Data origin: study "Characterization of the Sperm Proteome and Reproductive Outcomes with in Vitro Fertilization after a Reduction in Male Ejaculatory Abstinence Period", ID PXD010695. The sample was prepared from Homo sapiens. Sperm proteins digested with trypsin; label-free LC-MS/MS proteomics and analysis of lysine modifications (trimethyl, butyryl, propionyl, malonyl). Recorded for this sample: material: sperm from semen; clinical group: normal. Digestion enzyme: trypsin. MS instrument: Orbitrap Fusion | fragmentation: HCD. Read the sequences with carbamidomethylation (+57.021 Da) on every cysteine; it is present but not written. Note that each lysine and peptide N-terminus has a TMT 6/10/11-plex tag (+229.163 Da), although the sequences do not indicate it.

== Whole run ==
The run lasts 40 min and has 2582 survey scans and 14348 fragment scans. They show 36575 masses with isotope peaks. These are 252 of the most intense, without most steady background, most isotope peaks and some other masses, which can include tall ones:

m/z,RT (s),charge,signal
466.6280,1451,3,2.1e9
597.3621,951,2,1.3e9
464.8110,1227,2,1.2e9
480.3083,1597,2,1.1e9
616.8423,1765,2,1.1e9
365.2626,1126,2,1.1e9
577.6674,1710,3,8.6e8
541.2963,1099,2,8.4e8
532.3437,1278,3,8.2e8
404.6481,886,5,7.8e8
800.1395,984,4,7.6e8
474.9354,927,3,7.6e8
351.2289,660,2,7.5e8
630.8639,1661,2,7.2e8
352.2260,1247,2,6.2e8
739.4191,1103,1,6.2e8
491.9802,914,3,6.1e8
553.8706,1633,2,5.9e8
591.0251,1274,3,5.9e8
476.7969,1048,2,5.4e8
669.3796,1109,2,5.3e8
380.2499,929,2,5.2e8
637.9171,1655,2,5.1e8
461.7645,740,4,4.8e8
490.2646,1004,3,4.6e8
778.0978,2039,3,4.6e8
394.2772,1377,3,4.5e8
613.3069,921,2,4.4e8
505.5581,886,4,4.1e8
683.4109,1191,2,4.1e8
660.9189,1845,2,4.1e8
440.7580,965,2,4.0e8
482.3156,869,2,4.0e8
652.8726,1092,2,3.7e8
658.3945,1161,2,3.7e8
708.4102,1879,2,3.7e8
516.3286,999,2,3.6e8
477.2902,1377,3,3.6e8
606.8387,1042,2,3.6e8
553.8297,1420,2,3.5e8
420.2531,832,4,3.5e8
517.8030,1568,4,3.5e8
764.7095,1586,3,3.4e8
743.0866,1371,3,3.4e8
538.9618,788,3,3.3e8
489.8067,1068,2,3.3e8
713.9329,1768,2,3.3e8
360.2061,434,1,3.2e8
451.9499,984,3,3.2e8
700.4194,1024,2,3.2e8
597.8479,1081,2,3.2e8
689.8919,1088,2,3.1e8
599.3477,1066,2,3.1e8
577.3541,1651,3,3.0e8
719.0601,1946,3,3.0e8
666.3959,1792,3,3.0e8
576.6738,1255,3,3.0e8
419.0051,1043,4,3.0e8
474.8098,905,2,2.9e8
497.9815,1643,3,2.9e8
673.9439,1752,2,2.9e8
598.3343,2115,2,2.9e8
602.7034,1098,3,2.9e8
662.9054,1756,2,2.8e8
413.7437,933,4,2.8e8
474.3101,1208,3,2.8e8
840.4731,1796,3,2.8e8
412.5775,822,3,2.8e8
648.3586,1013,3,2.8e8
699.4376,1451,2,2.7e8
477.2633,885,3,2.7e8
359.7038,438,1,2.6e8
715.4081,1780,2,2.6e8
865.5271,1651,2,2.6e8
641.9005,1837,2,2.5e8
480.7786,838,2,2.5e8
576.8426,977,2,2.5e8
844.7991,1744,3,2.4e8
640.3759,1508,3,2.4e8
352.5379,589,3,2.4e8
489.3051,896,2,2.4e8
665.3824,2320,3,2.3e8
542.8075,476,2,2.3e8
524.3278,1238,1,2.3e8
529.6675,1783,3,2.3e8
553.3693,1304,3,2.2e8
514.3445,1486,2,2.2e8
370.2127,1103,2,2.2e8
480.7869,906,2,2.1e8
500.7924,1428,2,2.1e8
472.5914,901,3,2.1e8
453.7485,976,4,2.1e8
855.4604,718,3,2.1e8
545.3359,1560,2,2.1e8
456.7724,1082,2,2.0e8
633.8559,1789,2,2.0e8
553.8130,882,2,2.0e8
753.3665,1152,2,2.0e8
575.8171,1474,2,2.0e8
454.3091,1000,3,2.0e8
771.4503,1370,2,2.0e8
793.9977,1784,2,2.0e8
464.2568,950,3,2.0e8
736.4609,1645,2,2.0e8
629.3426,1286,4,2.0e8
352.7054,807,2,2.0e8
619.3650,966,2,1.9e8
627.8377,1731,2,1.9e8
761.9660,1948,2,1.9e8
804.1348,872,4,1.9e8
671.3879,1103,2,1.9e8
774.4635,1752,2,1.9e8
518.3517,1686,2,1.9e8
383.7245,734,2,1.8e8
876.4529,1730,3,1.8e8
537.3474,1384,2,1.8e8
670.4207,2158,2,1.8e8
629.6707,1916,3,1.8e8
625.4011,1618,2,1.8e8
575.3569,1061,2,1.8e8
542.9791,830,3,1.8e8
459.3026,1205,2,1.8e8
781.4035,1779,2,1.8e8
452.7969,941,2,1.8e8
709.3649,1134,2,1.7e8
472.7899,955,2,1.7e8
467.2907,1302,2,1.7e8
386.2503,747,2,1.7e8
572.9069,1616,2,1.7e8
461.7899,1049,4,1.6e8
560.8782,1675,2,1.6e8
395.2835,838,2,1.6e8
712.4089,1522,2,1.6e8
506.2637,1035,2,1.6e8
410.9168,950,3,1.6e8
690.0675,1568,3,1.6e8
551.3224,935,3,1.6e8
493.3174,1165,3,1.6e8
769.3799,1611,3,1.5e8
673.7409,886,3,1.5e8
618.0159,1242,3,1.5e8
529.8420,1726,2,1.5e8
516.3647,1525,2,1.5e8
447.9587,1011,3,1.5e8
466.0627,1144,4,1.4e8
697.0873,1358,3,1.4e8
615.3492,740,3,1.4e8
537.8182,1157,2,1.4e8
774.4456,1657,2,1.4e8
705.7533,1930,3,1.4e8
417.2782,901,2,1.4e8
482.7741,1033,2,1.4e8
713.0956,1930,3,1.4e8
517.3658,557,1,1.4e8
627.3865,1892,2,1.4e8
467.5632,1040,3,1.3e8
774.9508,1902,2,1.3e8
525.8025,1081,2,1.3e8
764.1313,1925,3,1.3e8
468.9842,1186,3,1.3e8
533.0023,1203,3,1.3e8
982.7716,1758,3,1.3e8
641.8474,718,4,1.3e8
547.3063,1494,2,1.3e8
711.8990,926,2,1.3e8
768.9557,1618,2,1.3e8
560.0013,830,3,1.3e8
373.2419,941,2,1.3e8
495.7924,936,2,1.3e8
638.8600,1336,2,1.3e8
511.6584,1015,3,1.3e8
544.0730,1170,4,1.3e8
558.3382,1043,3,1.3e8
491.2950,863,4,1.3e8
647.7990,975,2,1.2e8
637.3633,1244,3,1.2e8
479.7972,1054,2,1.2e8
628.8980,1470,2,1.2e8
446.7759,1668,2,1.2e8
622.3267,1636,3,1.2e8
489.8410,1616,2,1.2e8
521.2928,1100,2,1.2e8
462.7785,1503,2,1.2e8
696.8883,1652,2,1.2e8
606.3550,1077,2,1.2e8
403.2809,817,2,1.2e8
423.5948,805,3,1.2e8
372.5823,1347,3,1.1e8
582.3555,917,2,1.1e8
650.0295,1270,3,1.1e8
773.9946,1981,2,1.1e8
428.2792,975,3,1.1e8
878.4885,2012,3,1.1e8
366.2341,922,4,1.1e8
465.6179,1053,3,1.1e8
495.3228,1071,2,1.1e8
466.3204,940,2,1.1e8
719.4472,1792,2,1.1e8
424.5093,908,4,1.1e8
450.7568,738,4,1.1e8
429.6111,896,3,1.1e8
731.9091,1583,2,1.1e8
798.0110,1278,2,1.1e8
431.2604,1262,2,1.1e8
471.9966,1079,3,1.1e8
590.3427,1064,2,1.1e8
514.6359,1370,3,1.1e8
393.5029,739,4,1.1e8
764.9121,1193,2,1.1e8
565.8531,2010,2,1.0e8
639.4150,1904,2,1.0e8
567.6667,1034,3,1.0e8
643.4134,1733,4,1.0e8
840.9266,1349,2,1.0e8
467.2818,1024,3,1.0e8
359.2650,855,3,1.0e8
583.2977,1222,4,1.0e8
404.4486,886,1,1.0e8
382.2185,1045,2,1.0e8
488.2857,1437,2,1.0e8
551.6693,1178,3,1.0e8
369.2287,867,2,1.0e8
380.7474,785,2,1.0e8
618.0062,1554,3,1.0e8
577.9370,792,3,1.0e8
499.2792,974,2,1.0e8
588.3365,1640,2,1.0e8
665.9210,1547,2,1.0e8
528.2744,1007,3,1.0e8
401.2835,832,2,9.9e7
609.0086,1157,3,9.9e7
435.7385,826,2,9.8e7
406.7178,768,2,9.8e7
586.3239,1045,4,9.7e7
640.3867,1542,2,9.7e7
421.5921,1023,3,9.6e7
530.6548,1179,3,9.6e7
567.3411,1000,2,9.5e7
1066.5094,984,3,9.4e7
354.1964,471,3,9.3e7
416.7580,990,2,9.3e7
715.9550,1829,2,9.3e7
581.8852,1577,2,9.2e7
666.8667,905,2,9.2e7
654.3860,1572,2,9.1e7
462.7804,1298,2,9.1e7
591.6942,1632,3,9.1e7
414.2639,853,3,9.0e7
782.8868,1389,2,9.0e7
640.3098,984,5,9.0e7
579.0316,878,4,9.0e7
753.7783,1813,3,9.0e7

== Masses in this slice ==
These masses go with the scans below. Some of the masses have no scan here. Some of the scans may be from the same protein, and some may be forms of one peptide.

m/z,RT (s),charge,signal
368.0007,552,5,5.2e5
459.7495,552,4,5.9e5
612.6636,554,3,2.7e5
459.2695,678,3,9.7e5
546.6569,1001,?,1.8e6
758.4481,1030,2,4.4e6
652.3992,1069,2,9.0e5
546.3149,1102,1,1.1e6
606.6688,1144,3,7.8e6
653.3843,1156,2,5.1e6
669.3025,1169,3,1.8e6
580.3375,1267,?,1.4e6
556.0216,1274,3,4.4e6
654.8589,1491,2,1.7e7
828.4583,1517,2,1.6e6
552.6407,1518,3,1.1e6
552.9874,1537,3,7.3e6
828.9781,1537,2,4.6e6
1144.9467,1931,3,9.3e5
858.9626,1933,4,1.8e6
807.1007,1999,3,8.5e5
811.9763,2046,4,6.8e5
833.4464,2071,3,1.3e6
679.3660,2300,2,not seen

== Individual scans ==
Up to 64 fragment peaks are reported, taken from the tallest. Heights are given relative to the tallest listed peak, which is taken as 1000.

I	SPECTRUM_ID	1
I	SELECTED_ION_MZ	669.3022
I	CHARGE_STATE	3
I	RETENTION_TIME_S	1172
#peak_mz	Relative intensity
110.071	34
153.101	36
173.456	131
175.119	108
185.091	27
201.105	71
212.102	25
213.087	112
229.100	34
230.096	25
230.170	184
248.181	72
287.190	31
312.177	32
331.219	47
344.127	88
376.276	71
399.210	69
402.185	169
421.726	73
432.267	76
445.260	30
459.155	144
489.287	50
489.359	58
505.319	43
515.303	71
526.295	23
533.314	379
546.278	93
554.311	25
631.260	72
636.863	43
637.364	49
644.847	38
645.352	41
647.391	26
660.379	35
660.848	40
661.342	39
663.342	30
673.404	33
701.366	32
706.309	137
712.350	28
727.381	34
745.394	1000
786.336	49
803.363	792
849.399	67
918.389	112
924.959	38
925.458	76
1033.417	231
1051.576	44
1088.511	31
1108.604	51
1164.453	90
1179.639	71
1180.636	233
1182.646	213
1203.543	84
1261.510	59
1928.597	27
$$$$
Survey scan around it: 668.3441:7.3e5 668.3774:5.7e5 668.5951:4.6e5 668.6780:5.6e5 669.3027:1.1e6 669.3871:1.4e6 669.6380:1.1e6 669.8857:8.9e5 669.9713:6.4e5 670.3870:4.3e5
Ions assigned: {"175.119": "y1", "312.177": "y2", "399.210": "y3", "546.278": "y4", "706.309": "y5", "803.363": "y6", "402.185": "y6++", "918.389": "y7", "1033.417": "y8", "1164.453": "y9", "1261.510": "y10", "631.260": "y10++", "331.219": "b1", "432.267": "b2", "533.314": "b3", "745.394": "b5", "1088.511": "b8", "1203.543": "b9", "786.336": "y6-NH3", "515.303": "b3-H2O", "727.381": "b5-H2O", "505.319": "a3", "185.091": "internal PD-CO", "201.105": "internal PM-CO", "213.087": "internal PD", "229.100": "internal PM", "344.127": "internal DPM", "459.155": "internal DPMD", "110.071": "immonium H", "230.170": "tag ion"}
Peptide: TTTPDPMDDPCFSHR
ID confidence: 0.99
Next best: -
Source protein: Hydrocephalus-inducing protein homolog (HYDIN, Q4G0P3)

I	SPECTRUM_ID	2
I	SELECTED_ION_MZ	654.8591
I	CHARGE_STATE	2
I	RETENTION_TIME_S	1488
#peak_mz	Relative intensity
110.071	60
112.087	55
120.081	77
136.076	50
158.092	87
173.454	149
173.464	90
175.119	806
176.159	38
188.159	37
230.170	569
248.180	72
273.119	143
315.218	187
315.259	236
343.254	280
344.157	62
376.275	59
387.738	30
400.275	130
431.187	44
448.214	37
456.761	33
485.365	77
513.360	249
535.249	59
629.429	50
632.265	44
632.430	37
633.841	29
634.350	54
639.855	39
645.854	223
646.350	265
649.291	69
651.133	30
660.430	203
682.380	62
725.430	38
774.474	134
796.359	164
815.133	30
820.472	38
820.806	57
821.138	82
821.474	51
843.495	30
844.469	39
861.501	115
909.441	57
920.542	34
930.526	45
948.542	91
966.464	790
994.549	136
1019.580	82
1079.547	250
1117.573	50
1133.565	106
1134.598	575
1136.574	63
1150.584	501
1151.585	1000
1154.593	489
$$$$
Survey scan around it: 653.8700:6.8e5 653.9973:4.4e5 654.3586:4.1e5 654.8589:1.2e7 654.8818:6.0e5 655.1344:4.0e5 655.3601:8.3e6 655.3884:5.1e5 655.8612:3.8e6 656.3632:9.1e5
Ions assigned: {"175.119": "y1", "448.214": "y4", "535.249": "y5", "649.291": "y6", "796.359": "y7", "909.441": "y8", "966.464": "y9", "343.254": "b1", "400.275": "b2", "513.360": "b3", "660.430": "b4", "774.474": "b5", "861.501": "b6", "948.542": "b7", "1019.580": "b8", "1134.598": "b9", "158.092": "y1-NH3", "273.119": "y2-NH3", "344.157": "y3-NH3", "431.187": "y4-NH3", "632.265": "y6-NH3", "843.495": "b6-H2O", "844.469": "b6-NH3", "930.526": "b7-H2O", "1117.573": "b9-NH3", "315.259": "a1", "485.365": "a3", "632.430": "a4", "920.542": "a7", "645.854": "prec-H2O++", "646.350": "prec-NH3++", "112.087": "immonium R-NH3", "120.081": "immonium F", "230.170": "tag ion"}
Peptide: IGLFNSSADR
ID confidence: 0.99
Next best: -
Source protein: Glycogen [starch] synthase, muscle (GYS1, P13807)

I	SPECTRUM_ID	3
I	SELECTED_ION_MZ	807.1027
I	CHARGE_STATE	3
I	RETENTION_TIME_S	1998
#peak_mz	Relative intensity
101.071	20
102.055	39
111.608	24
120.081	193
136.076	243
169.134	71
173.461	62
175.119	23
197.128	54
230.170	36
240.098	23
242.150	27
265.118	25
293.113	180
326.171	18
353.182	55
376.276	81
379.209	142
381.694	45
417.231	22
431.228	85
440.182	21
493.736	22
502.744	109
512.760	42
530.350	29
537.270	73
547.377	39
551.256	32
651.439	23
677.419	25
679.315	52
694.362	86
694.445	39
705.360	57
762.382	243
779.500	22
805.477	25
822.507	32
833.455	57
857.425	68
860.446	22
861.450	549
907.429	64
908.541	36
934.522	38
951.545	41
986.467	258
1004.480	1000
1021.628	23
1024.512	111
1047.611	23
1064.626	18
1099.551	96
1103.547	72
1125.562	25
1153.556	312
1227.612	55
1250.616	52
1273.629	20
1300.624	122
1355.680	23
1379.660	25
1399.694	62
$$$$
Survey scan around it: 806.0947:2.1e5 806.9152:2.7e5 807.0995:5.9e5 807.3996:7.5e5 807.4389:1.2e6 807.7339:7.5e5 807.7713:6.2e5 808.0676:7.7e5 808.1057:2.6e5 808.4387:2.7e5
Ions assigned: -
Peptide: unknown

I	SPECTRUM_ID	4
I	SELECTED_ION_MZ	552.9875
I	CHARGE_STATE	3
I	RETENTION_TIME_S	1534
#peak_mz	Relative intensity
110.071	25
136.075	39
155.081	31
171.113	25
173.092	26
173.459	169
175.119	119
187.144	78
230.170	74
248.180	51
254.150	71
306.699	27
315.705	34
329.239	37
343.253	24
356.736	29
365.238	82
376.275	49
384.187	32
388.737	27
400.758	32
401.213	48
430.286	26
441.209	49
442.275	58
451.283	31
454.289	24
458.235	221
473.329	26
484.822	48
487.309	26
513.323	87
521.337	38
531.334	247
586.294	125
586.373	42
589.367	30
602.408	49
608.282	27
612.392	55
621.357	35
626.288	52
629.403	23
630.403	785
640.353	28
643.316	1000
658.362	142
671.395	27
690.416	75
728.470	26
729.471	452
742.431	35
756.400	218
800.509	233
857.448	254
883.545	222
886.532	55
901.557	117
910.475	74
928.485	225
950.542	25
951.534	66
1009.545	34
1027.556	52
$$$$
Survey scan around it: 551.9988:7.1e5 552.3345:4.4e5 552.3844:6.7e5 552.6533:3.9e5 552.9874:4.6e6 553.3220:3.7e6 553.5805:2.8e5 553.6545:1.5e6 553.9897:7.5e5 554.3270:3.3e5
Ions assigned: {"175.119": "y1", "401.213": "y3", "458.235": "y4", "586.294": "y5", "643.316": "y6", "756.400": "y7", "857.448": "y8", "928.485": "y9", "1027.556": "y10", "329.239": "b1", "430.286": "b2", "531.334": "b3", "630.403": "b4", "729.471": "b5", "800.509": "b6", "901.557": "b7", "384.187": "y3-NH3", "441.209": "y4-NH3", "626.288": "y6-NH3", "910.475": "y9-H2O", "1009.545": "y10-H2O", "513.323": "b3-H2O", "612.392": "b4-H2O", "883.545": "b7-H2O", "602.408": "a4", "155.081": "internal GP", "171.113": "internal VA", "173.092": "internal AT", "230.170": "tag ion"}
Peptide: VTTVVATLGQGPER
ID confidence: 0.99
Next best: -
Source protein: Glycogen synthase kinase-3 alpha (GSK3A, P49840)

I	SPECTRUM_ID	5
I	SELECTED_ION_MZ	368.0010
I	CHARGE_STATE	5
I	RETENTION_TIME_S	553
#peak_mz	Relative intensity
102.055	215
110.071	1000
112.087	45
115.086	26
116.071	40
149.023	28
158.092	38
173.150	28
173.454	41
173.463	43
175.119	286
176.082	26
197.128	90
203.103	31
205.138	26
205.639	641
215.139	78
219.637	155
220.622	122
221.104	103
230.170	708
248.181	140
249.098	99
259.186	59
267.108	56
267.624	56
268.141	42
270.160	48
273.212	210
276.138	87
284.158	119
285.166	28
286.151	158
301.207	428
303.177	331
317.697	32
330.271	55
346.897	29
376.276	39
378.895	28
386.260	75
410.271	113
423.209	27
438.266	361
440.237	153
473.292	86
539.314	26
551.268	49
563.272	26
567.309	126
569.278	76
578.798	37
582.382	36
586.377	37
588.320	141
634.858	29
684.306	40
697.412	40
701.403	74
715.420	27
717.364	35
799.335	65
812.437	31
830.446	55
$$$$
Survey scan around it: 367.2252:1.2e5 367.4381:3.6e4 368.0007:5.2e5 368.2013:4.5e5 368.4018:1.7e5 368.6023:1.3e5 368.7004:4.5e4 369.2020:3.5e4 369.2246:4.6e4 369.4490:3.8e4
Ions assigned: {"175.119": "y1", "303.177": "y2", "440.237": "y3", "220.622": "y3++", "569.278": "y4", "684.306": "y5", "799.335": "y6", "578.798": "y7++", "301.207": "b1", "438.266": "b2", "219.637": "b2++", "567.309": "b3", "284.158": "b3++", "158.092": "y1-NH3", "285.166": "y2-H2O", "286.151": "y2-NH3", "423.209": "y3-NH3", "551.268": "y4-H2O", "276.138": "y4-H2O++", "273.212": "a1", "410.271": "a2", "539.314": "a3", "249.098": "internal HE-H2O", "267.108": "internal HE", "473.292": "internal KD", "586.377": "internal LKD", "588.320": "internal KDD", "701.403": "internal LKDD", "715.420": "internal ELKD", "717.364": "internal KDDE", "102.055": "immonium E", "110.071": "immonium H", "112.087": "immonium R-NH3", "230.170": "tag ion"}
Peptide: AHELKDDEHQR
ID confidence: 0.99
Next best: -
Source protein: AFG1-like ATPase (AFG1L, Q8WV93)

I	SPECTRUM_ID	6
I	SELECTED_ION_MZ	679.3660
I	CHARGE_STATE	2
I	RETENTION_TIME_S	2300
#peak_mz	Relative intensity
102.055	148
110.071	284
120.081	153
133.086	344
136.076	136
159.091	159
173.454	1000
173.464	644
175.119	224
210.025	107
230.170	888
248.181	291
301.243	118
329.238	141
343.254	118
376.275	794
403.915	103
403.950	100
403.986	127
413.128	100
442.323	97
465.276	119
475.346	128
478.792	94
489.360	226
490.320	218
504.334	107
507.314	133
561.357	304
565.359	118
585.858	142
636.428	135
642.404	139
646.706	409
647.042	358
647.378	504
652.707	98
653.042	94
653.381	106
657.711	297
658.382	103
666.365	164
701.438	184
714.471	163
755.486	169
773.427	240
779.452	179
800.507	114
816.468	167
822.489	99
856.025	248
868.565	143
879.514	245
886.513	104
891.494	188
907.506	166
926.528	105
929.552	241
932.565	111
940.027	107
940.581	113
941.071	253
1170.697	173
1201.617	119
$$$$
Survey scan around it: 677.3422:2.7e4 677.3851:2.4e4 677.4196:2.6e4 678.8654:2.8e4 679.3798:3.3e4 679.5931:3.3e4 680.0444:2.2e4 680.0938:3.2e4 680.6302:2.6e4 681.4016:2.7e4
Ions assigned: -
Peptide: unidentified

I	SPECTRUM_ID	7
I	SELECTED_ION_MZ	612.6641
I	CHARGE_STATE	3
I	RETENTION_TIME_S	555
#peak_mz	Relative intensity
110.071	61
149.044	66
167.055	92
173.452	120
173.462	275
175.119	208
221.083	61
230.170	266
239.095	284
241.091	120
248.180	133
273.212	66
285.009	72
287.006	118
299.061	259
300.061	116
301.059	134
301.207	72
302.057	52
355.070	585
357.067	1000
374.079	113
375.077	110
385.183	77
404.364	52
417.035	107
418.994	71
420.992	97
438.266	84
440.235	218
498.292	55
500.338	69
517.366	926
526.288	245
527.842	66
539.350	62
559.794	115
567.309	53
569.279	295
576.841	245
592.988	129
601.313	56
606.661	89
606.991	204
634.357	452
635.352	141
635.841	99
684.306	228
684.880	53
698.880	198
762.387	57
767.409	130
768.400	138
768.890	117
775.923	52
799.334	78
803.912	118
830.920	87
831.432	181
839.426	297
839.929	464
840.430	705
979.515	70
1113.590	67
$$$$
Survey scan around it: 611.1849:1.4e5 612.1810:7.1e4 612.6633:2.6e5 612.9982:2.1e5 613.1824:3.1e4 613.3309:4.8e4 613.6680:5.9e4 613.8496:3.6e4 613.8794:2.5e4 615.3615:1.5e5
Same neutral mass as scan 5, in a different charge state and at about the same time. Shared peaks include that scan's b1, b2, b3, y1, y3, y4, y5 and y6.
Ions assigned: {"175.119": "y1", "440.235": "y3", "569.279": "y4", "684.306": "y5", "799.334": "y6", "768.400": "y10++", "301.207": "b1", "438.266": "b2", "567.309": "b3", "576.841": "b6++", "634.357": "b7++", "698.880": "b8++", "767.409": "b9++", "831.432": "b10++", "273.212": "a1", "606.661": "prec-H2O+++", "606.991": "prec-NH3+++", "110.071": "immonium H", "230.170": "tag ion"}
Peptide: AHELKDDEHQR
ID confidence: 0.99
Next best: -
Source protein: AFG1-like ATPase (AFG1L, Q8WV93)

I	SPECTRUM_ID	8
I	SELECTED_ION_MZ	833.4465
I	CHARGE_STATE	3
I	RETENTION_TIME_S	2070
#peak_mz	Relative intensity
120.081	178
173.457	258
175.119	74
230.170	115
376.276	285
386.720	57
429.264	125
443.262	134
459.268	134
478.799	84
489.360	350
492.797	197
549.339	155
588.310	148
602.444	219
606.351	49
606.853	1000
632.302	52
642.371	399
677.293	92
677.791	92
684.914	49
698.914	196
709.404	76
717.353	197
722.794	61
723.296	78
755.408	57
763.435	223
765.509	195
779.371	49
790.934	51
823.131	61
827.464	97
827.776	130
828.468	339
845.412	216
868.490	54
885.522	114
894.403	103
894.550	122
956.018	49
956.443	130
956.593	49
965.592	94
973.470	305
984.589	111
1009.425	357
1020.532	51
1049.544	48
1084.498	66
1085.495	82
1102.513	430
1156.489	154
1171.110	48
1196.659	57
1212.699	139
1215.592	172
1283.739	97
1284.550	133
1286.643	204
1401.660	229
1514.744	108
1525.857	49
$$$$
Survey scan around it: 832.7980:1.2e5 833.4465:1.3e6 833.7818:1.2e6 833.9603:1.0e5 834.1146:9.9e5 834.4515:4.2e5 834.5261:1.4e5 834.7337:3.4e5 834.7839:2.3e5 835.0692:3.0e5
Ions assigned: {"175.119": "y1", "459.268": "y4", "588.310": "y5", "717.353": "y6", "845.412": "y7", "973.470": "y8", "1102.513": "y9", "1215.592": "y10", "1286.643": "y11", "1401.660": "y12", "1514.744": "y13", "386.720": "b5++", "885.522": "b6", "443.262": "b6++", "984.589": "b7", "492.797": "b7++", "549.339": "b8++", "1212.699": "b9", "606.853": "b9++", "1283.739": "b10", "642.371": "b10++", "698.914": "b11++", "1525.857": "b12", "763.435": "b12++", "827.464": "b13++", "956.018": "b15++", "1020.532": "b16++", "956.443": "y8-NH3", "1084.498": "y9-H2O", "1085.495": "y9-NH3", "755.408": "b5-NH3", "868.490": "b6-NH3", "956.593": "a7", "827.776": "prec-NH3+++", "230.170": "tag ion"}
Peptide: RTPMGIVLDALEQQEEGINR
ID confidence: 0.99
Next best: -
Source protein: PRA1 family protein 3 (ARL6IP5, O75915)

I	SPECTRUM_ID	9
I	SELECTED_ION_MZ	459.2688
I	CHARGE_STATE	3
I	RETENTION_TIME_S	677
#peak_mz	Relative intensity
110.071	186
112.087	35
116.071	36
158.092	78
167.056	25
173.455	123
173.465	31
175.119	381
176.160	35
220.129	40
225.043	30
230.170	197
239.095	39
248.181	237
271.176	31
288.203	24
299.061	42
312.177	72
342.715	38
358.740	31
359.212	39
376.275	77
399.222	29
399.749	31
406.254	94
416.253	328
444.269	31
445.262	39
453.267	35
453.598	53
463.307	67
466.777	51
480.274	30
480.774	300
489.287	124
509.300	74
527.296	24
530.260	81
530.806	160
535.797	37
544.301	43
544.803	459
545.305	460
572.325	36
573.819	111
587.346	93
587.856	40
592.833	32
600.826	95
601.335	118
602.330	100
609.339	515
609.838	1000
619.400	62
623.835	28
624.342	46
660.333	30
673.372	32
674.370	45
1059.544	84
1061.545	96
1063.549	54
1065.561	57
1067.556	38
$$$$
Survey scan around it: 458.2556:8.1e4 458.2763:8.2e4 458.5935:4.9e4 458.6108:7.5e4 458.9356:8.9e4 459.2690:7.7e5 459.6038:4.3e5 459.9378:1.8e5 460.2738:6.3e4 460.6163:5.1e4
Ions assigned: {"175.119": "y1", "288.203": "y2", "545.305": "y4", "660.333": "y5", "509.300": "y6++", "359.212": "b1", "358.740": "b2++", "416.253": "b3++", "480.774": "b4++", "544.803": "b5++", "158.092": "y1-NH3", "271.176": "y2-NH3", "527.296": "y4-H2O", "535.797": "b5-H2O++", "592.833": "b6-NH3++", "453.267": "prec-H2O+++", "453.598": "prec-NH3+++", "112.087": "immonium R-NH3", "230.170": "tag ion"}
Peptide: EKDEQIR
ID confidence: 0.99
Next best: -
Source protein: TATA element modulatory factor (TMF1, P82094)

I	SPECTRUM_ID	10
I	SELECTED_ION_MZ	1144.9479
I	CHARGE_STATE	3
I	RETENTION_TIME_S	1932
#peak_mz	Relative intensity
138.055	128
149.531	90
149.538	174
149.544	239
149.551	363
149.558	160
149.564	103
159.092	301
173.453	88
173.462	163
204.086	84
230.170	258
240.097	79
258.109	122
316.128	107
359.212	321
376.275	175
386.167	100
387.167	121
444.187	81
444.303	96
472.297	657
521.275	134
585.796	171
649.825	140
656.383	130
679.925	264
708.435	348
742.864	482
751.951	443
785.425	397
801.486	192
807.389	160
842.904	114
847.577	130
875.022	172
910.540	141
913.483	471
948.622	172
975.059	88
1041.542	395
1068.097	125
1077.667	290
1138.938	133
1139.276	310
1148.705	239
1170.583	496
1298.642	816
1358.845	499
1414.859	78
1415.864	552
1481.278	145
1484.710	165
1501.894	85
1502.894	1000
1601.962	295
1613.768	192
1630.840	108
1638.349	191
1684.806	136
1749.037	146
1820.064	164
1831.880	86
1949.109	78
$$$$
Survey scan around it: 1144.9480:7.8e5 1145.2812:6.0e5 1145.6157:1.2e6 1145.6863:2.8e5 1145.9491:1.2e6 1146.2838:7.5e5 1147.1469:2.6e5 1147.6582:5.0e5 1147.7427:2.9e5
Ions assigned: {"376.275": "y1", "847.577": "y3", "948.622": "y4", "1077.667": "y5", "1148.705": "y6", "1358.845": "y8", "679.925": "y8++", "1415.864": "y9", "708.435": "y9++", "1502.894": "y10", "751.951": "y10++", "1601.962": "y11", "801.486": "y11++", "1749.037": "y12", "875.022": "y12++", "1820.064": "y13", "910.540": "y13++", "1949.109": "y14", "975.059": "y14++", "1068.097": "y15++", "1481.278": "y22++", "359.212": "b1", "472.297": "b2", "656.383": "b4", "785.425": "b5", "913.483": "b6", "1041.542": "b7", "1170.583": "b8", "1298.642": "b9", "1484.710": "b10", "1613.768": "b11", "1684.806": "b12", "1831.880": "b13", "444.303": "a2", "1138.938": "prec-H2O+++", "1139.276": "prec-NH3+++", "240.097": "internal EQ-H2O", "258.109": "internal EQ", "316.128": "internal WE", "386.167": "internal EQQ", "387.167": "internal WEA", "444.187": "internal EQW", "159.092": "immonium W", "230.170": "tag ion"}
Peptide: ELPSEQQEQWEAFVSGPLAETNKK
ID confidence: 0.99
Next best: -
Source protein: Serine/threonine-protein phosphatase 6 regulatory subunit 1 (PPP6R1, Q9UPN7)

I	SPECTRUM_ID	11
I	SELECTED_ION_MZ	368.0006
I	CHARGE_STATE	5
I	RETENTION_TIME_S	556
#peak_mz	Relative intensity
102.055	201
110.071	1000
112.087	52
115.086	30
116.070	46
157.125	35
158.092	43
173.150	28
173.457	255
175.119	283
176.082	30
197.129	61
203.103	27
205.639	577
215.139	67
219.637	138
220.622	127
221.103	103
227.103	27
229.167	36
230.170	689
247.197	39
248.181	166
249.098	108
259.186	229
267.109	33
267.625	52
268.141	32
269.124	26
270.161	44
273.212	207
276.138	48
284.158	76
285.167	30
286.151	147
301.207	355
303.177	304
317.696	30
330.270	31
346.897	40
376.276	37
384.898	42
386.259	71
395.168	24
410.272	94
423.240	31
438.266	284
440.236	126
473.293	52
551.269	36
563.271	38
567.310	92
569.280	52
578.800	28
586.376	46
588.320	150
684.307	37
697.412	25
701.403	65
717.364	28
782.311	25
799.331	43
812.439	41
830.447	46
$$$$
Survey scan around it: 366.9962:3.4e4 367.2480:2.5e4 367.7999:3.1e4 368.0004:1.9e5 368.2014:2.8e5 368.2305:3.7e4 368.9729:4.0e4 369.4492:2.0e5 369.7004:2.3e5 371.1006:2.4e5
Same precursor as scan 5 and at about the same time. Shared peaks include scan 5's y1, y2, y3, y3++, y4, y5, y6 and y7++.
Ions assigned: {"175.119": "y1", "303.177": "y2", "440.236": "y3", "220.622": "y3++", "569.280": "y4", "684.307": "y5", "799.331": "y6", "578.800": "y7++", "301.207": "b1", "438.266": "b2", "219.637": "b2++", "567.310": "b3", "284.158": "b3++", "384.898": "b6+++", "423.240": "b7+++", "158.092": "y1-NH3", "285.167": "y2-H2O", "286.151": "y2-NH3", "551.269": "y4-H2O", "276.138": "y4-H2O++", "782.311": "y6-NH3", "273.212": "a1", "410.272": "a2", "249.098": "internal HE-H2O", "267.109": "internal HE", "395.168": "internal EHQ", "473.293": "internal KD", "586.376": "internal LKD", "588.320": "internal KDD", "701.403": "internal LKDD", "717.364": "internal KDDE", "102.055": "immonium E", "110.071": "immonium H", "112.087": "immonium R-NH3", "230.170": "tag ion"}
Peptide: AHELKDDEHQR
ID confidence: 0.99
Next best: -
Source protein: AFG1-like ATPase (AFG1L, Q8WV93)

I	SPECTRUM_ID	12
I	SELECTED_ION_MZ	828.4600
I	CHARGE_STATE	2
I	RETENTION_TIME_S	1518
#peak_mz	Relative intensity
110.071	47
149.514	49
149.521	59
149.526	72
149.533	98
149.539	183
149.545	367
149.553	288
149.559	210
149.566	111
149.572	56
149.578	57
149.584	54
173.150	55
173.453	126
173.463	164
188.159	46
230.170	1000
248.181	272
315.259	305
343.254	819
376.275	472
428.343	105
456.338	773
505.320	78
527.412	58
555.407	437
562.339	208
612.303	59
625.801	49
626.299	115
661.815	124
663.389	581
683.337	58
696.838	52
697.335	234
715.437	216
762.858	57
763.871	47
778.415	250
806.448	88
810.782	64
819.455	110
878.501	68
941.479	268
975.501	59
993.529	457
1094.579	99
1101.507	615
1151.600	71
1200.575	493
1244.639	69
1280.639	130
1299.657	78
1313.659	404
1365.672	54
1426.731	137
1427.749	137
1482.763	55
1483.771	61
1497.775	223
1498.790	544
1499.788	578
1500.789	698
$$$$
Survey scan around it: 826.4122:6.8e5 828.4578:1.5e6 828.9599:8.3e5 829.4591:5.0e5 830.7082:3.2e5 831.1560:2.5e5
Ions assigned: {"376.275": "y1", "505.320": "y2", "562.339": "y3", "663.389": "y4", "778.415": "y5", "941.479": "y6", "1101.507": "y7", "1200.575": "y8", "1313.659": "y9", "343.254": "b1", "456.338": "b2", "555.407": "b3", "715.437": "b4", "878.501": "b5", "993.529": "b6", "1094.579": "b7", "1151.600": "b8", "1280.639": "b9", "315.259": "a1", "428.343": "a2", "527.412": "a3", "819.455": "prec-H2O++", "230.170": "tag ion"}
Peptide: LIVCYDTGEK
ID confidence: 0.99
Next best: -
Source protein: Hydrocephalus-inducing protein homolog (HYDIN, Q4G0P3)

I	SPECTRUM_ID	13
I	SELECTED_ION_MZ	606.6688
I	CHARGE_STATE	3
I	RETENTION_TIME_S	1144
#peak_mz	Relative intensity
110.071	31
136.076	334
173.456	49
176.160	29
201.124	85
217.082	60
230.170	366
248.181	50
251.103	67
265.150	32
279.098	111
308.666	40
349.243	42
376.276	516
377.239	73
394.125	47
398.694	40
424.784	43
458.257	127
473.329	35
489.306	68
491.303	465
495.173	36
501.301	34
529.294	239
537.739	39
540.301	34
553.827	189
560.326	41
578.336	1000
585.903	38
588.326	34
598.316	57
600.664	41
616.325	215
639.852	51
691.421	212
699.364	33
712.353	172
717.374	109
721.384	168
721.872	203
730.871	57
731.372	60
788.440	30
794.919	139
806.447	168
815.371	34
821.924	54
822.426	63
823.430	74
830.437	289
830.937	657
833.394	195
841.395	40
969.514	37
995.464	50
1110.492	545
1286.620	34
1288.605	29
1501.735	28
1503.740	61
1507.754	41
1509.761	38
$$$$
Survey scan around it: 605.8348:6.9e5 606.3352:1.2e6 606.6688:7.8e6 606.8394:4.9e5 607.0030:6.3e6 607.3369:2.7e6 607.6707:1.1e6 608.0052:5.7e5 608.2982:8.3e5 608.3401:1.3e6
Ions assigned: {"376.276": "y1", "491.303": "y2", "424.784": "y3++", "489.306": "y4++", "553.827": "y5++", "639.852": "y7++", "721.384": "y8++", "377.239": "b1", "540.301": "b2", "712.353": "b4", "841.395": "b5", "349.243": "a1", "600.664": "prec-H2O+++", "136.076": "immonium Y", "230.170": "tag ion"}
Peptide: FYGDEEKDK
ID confidence: 0.99
Next best: -
Source protein: Calreticulin (CALR, P27797)

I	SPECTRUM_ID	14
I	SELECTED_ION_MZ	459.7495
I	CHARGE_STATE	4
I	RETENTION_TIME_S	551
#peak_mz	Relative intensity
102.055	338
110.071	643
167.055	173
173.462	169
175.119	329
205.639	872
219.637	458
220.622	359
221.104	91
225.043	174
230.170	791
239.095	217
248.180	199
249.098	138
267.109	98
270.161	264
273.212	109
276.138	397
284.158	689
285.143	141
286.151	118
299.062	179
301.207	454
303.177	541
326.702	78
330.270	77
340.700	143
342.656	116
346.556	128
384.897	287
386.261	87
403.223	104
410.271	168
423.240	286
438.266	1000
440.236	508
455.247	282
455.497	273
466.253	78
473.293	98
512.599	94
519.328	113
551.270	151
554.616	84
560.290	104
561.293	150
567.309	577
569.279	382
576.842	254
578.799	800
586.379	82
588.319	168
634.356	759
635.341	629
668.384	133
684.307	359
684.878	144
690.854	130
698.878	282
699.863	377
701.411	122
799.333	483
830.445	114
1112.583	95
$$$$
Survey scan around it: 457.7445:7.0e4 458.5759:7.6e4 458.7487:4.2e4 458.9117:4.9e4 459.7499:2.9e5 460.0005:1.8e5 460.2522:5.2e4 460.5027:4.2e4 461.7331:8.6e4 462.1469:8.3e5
The same neutral mass as scan 5, at another charge and at about the same time. Shared peaks include scan 5's y1, y2, y3, y3++, y4, y5, y6 and y7++.
Ions assigned: {"175.119": "y1", "303.177": "y2", "440.236": "y3", "220.622": "y3++", "569.279": "y4", "285.143": "y4++", "684.307": "y5", "342.656": "y5++", "799.333": "y6", "578.799": "y7++", "635.341": "y8++", "699.863": "y9++", "512.599": "y10+++", "301.207": "b1", "438.266": "b2", "219.637": "b2++", "567.309": "b3", "284.158": "b3++", "340.700": "b4++", "519.328": "b5++", "346.556": "b5+++", "576.842": "b6++", "384.897": "b6+++", "634.356": "b7++", "423.240": "b7+++", "698.878": "b8++", "466.253": "b8+++", "286.151": "y2-NH3", "551.270": "y4-H2O", "276.138": "y4-H2O++", "690.854": "y9-H2O++", "273.212": "a1", "410.271": "a2", "455.247": "prec-H2O++++", "455.497": "prec-NH3++++", "249.098": "internal HE-H2O", "267.109": "internal HE", "473.293": "internal KD", "586.379": "internal LKD", "588.319": "internal KDD", "102.055": "immonium E", "110.071": "immonium H", "230.170": "tag ion"}
Peptide: AHELKDDEHQR
ID confidence: 0.99
Next best: -
Source protein: AFG1-like ATPase (AFG1L, Q8WV93)

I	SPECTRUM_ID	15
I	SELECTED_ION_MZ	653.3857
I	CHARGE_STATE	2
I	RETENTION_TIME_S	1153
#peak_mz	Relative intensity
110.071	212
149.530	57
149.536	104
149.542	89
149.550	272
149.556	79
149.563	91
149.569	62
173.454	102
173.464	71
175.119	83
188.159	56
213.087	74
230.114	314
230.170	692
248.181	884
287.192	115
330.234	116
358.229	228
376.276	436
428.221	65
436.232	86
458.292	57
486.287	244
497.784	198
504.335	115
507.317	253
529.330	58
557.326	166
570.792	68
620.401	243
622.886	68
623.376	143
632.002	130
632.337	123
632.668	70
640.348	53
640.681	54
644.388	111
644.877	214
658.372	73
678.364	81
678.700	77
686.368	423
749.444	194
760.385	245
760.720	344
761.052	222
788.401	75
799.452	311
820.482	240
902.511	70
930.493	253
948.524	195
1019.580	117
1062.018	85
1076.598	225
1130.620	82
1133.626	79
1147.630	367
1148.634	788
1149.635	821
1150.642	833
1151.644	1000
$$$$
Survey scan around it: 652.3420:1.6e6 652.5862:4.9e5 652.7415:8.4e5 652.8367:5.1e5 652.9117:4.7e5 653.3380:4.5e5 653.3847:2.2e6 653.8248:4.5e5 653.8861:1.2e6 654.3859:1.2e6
Ions assigned: {"376.276": "y1", "507.317": "y2", "620.401": "y3", "749.444": "y4", "820.482": "y5", "1019.580": "y7", "287.192": "b1", "358.229": "b2", "486.287": "b3", "557.326": "b4", "686.368": "b5", "799.452": "b6", "930.493": "b7", "330.234": "a2", "458.292": "a3", "529.330": "a4", "658.372": "a5", "644.877": "prec-NH3++", "230.170": "tag ion"}
Peptide: GAQAELMK
ID confidence: 0.99
Next best: -
Source protein: Calcium/calmodulin-dependent protein kinase type IV (CAMK4, Q16566)

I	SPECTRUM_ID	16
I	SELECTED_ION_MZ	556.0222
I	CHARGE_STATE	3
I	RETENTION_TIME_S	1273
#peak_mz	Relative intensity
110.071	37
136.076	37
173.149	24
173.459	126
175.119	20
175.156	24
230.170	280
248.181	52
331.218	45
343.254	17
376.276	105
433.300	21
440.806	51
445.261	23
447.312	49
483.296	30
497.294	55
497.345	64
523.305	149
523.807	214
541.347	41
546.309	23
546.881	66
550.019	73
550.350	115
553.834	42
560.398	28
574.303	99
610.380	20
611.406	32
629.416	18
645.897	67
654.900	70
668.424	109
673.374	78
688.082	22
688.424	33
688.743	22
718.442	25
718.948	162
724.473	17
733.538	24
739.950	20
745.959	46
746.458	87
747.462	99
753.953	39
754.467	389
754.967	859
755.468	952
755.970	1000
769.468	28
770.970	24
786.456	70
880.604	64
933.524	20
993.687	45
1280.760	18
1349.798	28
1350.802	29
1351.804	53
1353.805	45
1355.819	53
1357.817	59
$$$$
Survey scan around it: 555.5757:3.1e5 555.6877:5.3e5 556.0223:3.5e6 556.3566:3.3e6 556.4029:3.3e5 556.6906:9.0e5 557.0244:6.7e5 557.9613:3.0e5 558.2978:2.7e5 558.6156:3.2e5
Ions assigned: {"376.276": "y1", "733.538": "y2", "880.604": "y3", "440.806": "y3++", "993.687": "y4", "497.345": "y4++", "546.881": "y5++", "611.406": "y6++", "668.424": "y7++", "331.218": "b1", "445.261": "b2", "574.303": "b3", "673.374": "b4", "786.456": "b5", "933.524": "b6", "645.897": "b7++", "546.309": "a3", "550.019": "prec-H2O+++", "550.350": "prec-NH3+++", "230.170": "tag ion"}
Peptide: TNEVIFKK
ID confidence: 0.99
Next best: -
Source protein: Hydrocephalus-inducing protein homolog (HYDIN, Q4G0P3)

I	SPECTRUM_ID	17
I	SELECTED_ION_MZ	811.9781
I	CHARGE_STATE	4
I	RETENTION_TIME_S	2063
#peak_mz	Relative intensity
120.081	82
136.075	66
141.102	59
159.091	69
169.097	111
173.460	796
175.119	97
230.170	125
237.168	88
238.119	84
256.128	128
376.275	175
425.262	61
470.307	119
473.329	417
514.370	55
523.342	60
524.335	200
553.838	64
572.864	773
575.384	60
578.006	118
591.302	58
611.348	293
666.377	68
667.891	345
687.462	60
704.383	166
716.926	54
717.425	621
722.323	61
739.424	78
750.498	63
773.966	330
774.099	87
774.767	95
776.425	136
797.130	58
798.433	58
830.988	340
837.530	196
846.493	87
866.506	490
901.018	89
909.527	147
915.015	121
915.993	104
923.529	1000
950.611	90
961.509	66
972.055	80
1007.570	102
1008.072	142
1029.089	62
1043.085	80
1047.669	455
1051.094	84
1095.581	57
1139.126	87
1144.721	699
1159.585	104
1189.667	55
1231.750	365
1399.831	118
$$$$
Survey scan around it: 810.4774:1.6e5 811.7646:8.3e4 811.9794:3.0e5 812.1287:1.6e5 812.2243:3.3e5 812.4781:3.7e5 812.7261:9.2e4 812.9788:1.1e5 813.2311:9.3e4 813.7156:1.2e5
Ions assigned: {"175.119": "y1", "425.262": "y3", "524.335": "y4", "750.498": "y6", "837.530": "y7", "950.611": "y8", "1047.669": "y9", "1144.721": "y10", "572.864": "y10++", "1231.750": "y11", "1399.831": "y13", "553.838": "b6++", "611.348": "b7++", "667.891": "b8++", "717.425": "b9++", "773.966": "b10++", "830.988": "b11++", "866.506": "b12++", "923.529": "b13++", "972.055": "b14++", "1007.570": "b15++", "1051.094": "b16++", "915.015": "b13-NH3++", "1139.126": "b18-H2O++", "141.102": "internal PA-CO", "169.097": "internal PA", "238.119": "internal PAS-H2O", "256.128": "internal PAS", "136.075": "immonium Y", "230.170": "tag ion", "1008.072": "b15++ isotope"}
Peptide: DYGALKDIVINANPASPPLSLLVLHR
ID confidence: 0.99
Next best: -
Source protein: Aminoacyl tRNA synthase complex-interacting multifunctional protein 2 (AIMP2, Q13155)

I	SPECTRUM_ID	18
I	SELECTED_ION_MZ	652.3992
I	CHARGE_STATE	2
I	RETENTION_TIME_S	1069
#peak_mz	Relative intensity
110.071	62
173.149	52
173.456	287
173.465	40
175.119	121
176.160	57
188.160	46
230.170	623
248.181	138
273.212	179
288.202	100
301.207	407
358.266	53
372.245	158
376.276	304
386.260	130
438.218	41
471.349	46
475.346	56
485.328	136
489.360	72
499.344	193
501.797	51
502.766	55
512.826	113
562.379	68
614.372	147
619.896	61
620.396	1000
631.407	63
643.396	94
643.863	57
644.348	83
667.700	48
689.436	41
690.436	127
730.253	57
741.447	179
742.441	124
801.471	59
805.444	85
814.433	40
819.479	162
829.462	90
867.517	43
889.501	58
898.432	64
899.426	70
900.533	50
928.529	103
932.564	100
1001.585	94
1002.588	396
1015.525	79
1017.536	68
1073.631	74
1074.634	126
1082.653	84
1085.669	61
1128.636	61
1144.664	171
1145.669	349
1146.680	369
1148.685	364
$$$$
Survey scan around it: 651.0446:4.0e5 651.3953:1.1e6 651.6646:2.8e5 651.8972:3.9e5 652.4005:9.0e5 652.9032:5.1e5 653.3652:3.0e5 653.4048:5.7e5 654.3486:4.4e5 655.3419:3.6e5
Ions assigned: {"376.276": "y1", "475.346": "y2", "562.379": "y3", "690.436": "y4", "819.479": "y5", "932.564": "y6", "301.207": "b1", "372.245": "b2", "485.328": "b3", "614.372": "b4", "829.462": "b6", "928.529": "b7", "358.266": "y1-H2O", "801.471": "y5-H2O", "273.212": "a1", "900.533": "a7", "643.396": "prec-H2O++", "230.170": "tag ion"}
Peptide: AAIEQSVK
ID confidence: 0.90
Next best: -
Source protein: Hydrocephalus-inducing protein homolog (HYDIN, Q4G0P3)

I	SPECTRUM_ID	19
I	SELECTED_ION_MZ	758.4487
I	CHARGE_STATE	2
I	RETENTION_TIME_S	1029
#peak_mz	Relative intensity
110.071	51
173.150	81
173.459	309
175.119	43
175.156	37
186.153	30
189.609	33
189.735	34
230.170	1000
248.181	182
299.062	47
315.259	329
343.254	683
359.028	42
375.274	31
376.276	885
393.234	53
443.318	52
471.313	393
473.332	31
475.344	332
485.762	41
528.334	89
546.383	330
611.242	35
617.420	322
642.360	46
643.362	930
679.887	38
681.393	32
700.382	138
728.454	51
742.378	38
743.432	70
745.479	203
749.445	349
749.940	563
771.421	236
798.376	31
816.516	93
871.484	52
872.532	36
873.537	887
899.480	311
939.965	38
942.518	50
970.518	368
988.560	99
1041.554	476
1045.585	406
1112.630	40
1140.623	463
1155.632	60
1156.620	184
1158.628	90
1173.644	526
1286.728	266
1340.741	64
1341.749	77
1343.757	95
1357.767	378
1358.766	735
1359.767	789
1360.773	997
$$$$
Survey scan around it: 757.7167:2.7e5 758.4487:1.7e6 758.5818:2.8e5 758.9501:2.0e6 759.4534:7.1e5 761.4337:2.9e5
Ions assigned: {"376.276": "y1", "475.344": "y2", "546.383": "y3", "617.420": "y4", "745.479": "y5", "816.516": "y6", "873.537": "y7", "988.560": "y8", "1045.585": "y9", "1173.644": "y10", "343.254": "b1", "471.313": "b2", "528.334": "b3", "643.362": "b4", "700.382": "b5", "771.421": "b6", "899.480": "b7", "970.518": "b8", "1041.554": "b9", "1140.623": "b10", "728.454": "y5-NH3", "1155.632": "y10-H2O", "1156.620": "y10-NH3", "315.259": "a1", "443.318": "a2", "871.484": "a7", "942.518": "a8", "1112.630": "a10", "749.445": "prec-H2O++", "749.940": "prec-NH3++", "230.170": "tag ion"}
Peptide: IQGDGAQAAVK
ID confidence: 0.99
Next best: -
Source protein: Calcium/calmodulin-dependent protein kinase type IV (CAMK4, Q16566)

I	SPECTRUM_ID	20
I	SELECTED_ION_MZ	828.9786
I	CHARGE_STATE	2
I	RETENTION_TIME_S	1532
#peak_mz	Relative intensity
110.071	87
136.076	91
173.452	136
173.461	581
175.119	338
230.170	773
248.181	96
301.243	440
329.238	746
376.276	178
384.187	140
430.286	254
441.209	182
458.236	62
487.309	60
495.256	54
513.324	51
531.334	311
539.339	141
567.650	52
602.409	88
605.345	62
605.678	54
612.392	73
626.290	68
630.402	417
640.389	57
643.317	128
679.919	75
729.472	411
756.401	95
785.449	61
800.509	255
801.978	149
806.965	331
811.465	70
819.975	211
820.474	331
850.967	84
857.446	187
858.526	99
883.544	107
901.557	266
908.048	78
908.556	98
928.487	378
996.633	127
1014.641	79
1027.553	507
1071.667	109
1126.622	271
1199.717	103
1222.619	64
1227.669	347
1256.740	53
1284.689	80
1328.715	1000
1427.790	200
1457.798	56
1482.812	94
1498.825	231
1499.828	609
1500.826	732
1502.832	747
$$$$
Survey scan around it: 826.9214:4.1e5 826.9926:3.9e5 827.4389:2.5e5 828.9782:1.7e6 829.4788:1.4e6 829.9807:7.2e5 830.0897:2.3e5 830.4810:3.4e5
The same neutral mass as scan 4, in a different charge state and at about the same time. Recurring here: that scan's b7, y1, y4, y6, y7, y8, y9 and y10.
Ions assigned: {"175.119": "y1", "458.236": "y4", "643.317": "y6", "756.401": "y7", "857.446": "y8", "928.487": "y9", "1027.553": "y10", "1126.622": "y11", "1227.669": "y12", "1328.715": "y13", "329.238": "b1", "430.286": "b2", "531.334": "b3", "630.402": "b4", "729.472": "b5", "800.509": "b6", "901.557": "b7", "1014.641": "b8", "1071.667": "b9", "1199.717": "b10", "1256.740": "b11", "384.187": "y3-NH3", "441.209": "y4-NH3", "626.290": "y6-NH3", "513.324": "b3-H2O", "612.392": "b4-H2O", "883.544": "b7-H2O", "996.633": "b8-H2O", "301.243": "a1", "602.409": "a4", "819.975": "prec-H2O++", "230.170": "tag ion", "820.474": "prec-H2O++ isotope"}
Peptide: VTTVVATLGQGPER
ID confidence: 0.99
Next best: -
Source protein: Glycogen synthase kinase-3 alpha (GSK3A, P49840)

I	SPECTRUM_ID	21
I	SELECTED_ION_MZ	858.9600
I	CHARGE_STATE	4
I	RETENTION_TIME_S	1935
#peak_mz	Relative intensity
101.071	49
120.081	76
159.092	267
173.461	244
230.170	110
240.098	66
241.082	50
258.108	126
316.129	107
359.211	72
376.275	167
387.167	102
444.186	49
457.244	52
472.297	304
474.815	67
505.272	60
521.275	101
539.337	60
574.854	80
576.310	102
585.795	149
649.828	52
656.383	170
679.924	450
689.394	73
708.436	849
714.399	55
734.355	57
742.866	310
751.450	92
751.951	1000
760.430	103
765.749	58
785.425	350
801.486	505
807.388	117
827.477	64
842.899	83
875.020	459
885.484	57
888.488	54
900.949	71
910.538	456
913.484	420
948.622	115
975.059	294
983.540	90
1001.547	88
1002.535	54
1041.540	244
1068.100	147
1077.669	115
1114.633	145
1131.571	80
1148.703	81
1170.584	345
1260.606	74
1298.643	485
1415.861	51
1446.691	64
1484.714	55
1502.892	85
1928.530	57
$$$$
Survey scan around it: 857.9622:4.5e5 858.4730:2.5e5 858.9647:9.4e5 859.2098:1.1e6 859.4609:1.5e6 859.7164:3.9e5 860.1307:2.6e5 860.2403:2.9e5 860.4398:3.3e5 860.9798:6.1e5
The same neutral mass as scan 10, at another charge and at about the same time. The peaks in common include scan 10's y9++, y10, y10++, y11++, y12++, y13++, y14++ and y15++.
Ions assigned: {"376.275": "y1", "948.622": "y4", "474.815": "y4++", "1077.669": "y5", "539.337": "y5++", "1148.703": "y6", "574.854": "y6++", "679.924": "y8++", "1415.861": "y9", "708.436": "y9++", "1502.892": "y10", "751.951": "y10++", "801.486": "y11++", "875.020": "y12++", "910.538": "y13++", "975.059": "y14++", "1068.100": "y15++", "359.211": "b1", "472.297": "b2", "656.383": "b4", "785.425": "b5", "913.484": "b6", "1041.540": "b7", "1170.584": "b8", "1298.643": "b9", "1484.714": "b10", "885.484": "a6", "240.098": "internal EQ-H2O", "258.108": "internal EQ", "316.129": "internal WE", "387.167": "internal WEA", "444.186": "internal EQW", "101.071": "immonium Q", "120.081": "immonium F", "159.092": "immonium W", "230.170": "tag ion"}
Peptide: ELPSEQQEQWEAFVSGPLAETNKK
ID confidence: 0.99
Next best: -
Source protein: Serine/threonine-protein phosphatase 6 regulatory subunit 1 (PPP6R1, Q9UPN7)

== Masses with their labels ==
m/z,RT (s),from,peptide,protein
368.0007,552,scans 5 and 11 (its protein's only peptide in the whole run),AHELKDDEHQR,AFG1L (rests on one peptide)
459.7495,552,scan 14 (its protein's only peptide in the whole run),AHELKDDEHQR,AFG1L (rests on one peptide)
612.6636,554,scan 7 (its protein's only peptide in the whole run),AHELKDDEHQR,AFG1L (rests on one peptide)
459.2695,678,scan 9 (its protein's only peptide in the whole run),EKDEQIR,TMF1 (rests on one peptide)
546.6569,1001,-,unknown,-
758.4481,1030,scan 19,IQGDGAQAAVK,CAMK4
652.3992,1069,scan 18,AAIEQSVK,HYDIN
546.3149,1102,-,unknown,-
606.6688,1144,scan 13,FYGDEEKDK,CALR
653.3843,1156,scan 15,GAQAELMK,CAMK4
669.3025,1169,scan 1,TTTPDPMDDPCFSHR,HYDIN
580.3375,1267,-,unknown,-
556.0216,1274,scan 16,TNEVIFKK,HYDIN
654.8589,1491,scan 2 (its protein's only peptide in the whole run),IGLFNSSADR,GYS1 (rests on one peptide)
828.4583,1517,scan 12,LIVCYDTGEK,HYDIN
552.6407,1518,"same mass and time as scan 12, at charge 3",LIVCYDTGEK,HYDIN
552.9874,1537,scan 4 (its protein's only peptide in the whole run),VTTVVATLGQGPER,GSK3A (rests on one peptide)
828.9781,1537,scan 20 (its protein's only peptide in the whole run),VTTVVATLGQGPER,GSK3A (rests on one peptide)
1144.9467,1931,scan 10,ELPSEQQEQWEAFVSGPLAETNKK,PPP6R1
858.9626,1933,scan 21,ELPSEQQEQWEAFVSGPLAETNKK,PPP6R1
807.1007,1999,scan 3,unknown,-
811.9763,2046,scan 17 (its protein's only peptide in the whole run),DYGALKDIVINANPASPPLSLLVLHR,AIMP2 (rests on one peptide)
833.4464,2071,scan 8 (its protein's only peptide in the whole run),RTPMGIVLDALEQQEEGINR,ARL6IP5 (rests on one peptide)
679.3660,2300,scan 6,unknown,-

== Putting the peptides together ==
- Scans 1, 12, 16 and 18: 4 peptides of Hydrocephalus-inducing protein homolog (HYDIN, Q4G0P3). These scans cover residues 274-283, 1570-1584, 2093-2100 and 2811-2818 of its 5121 residues.
- Scans 15 and 19: 2 peptides of Calcium/calmodulin-dependent protein kinase type IV (CAMK4, Q16566). These scans cover residues 378-396 of its 473 residues.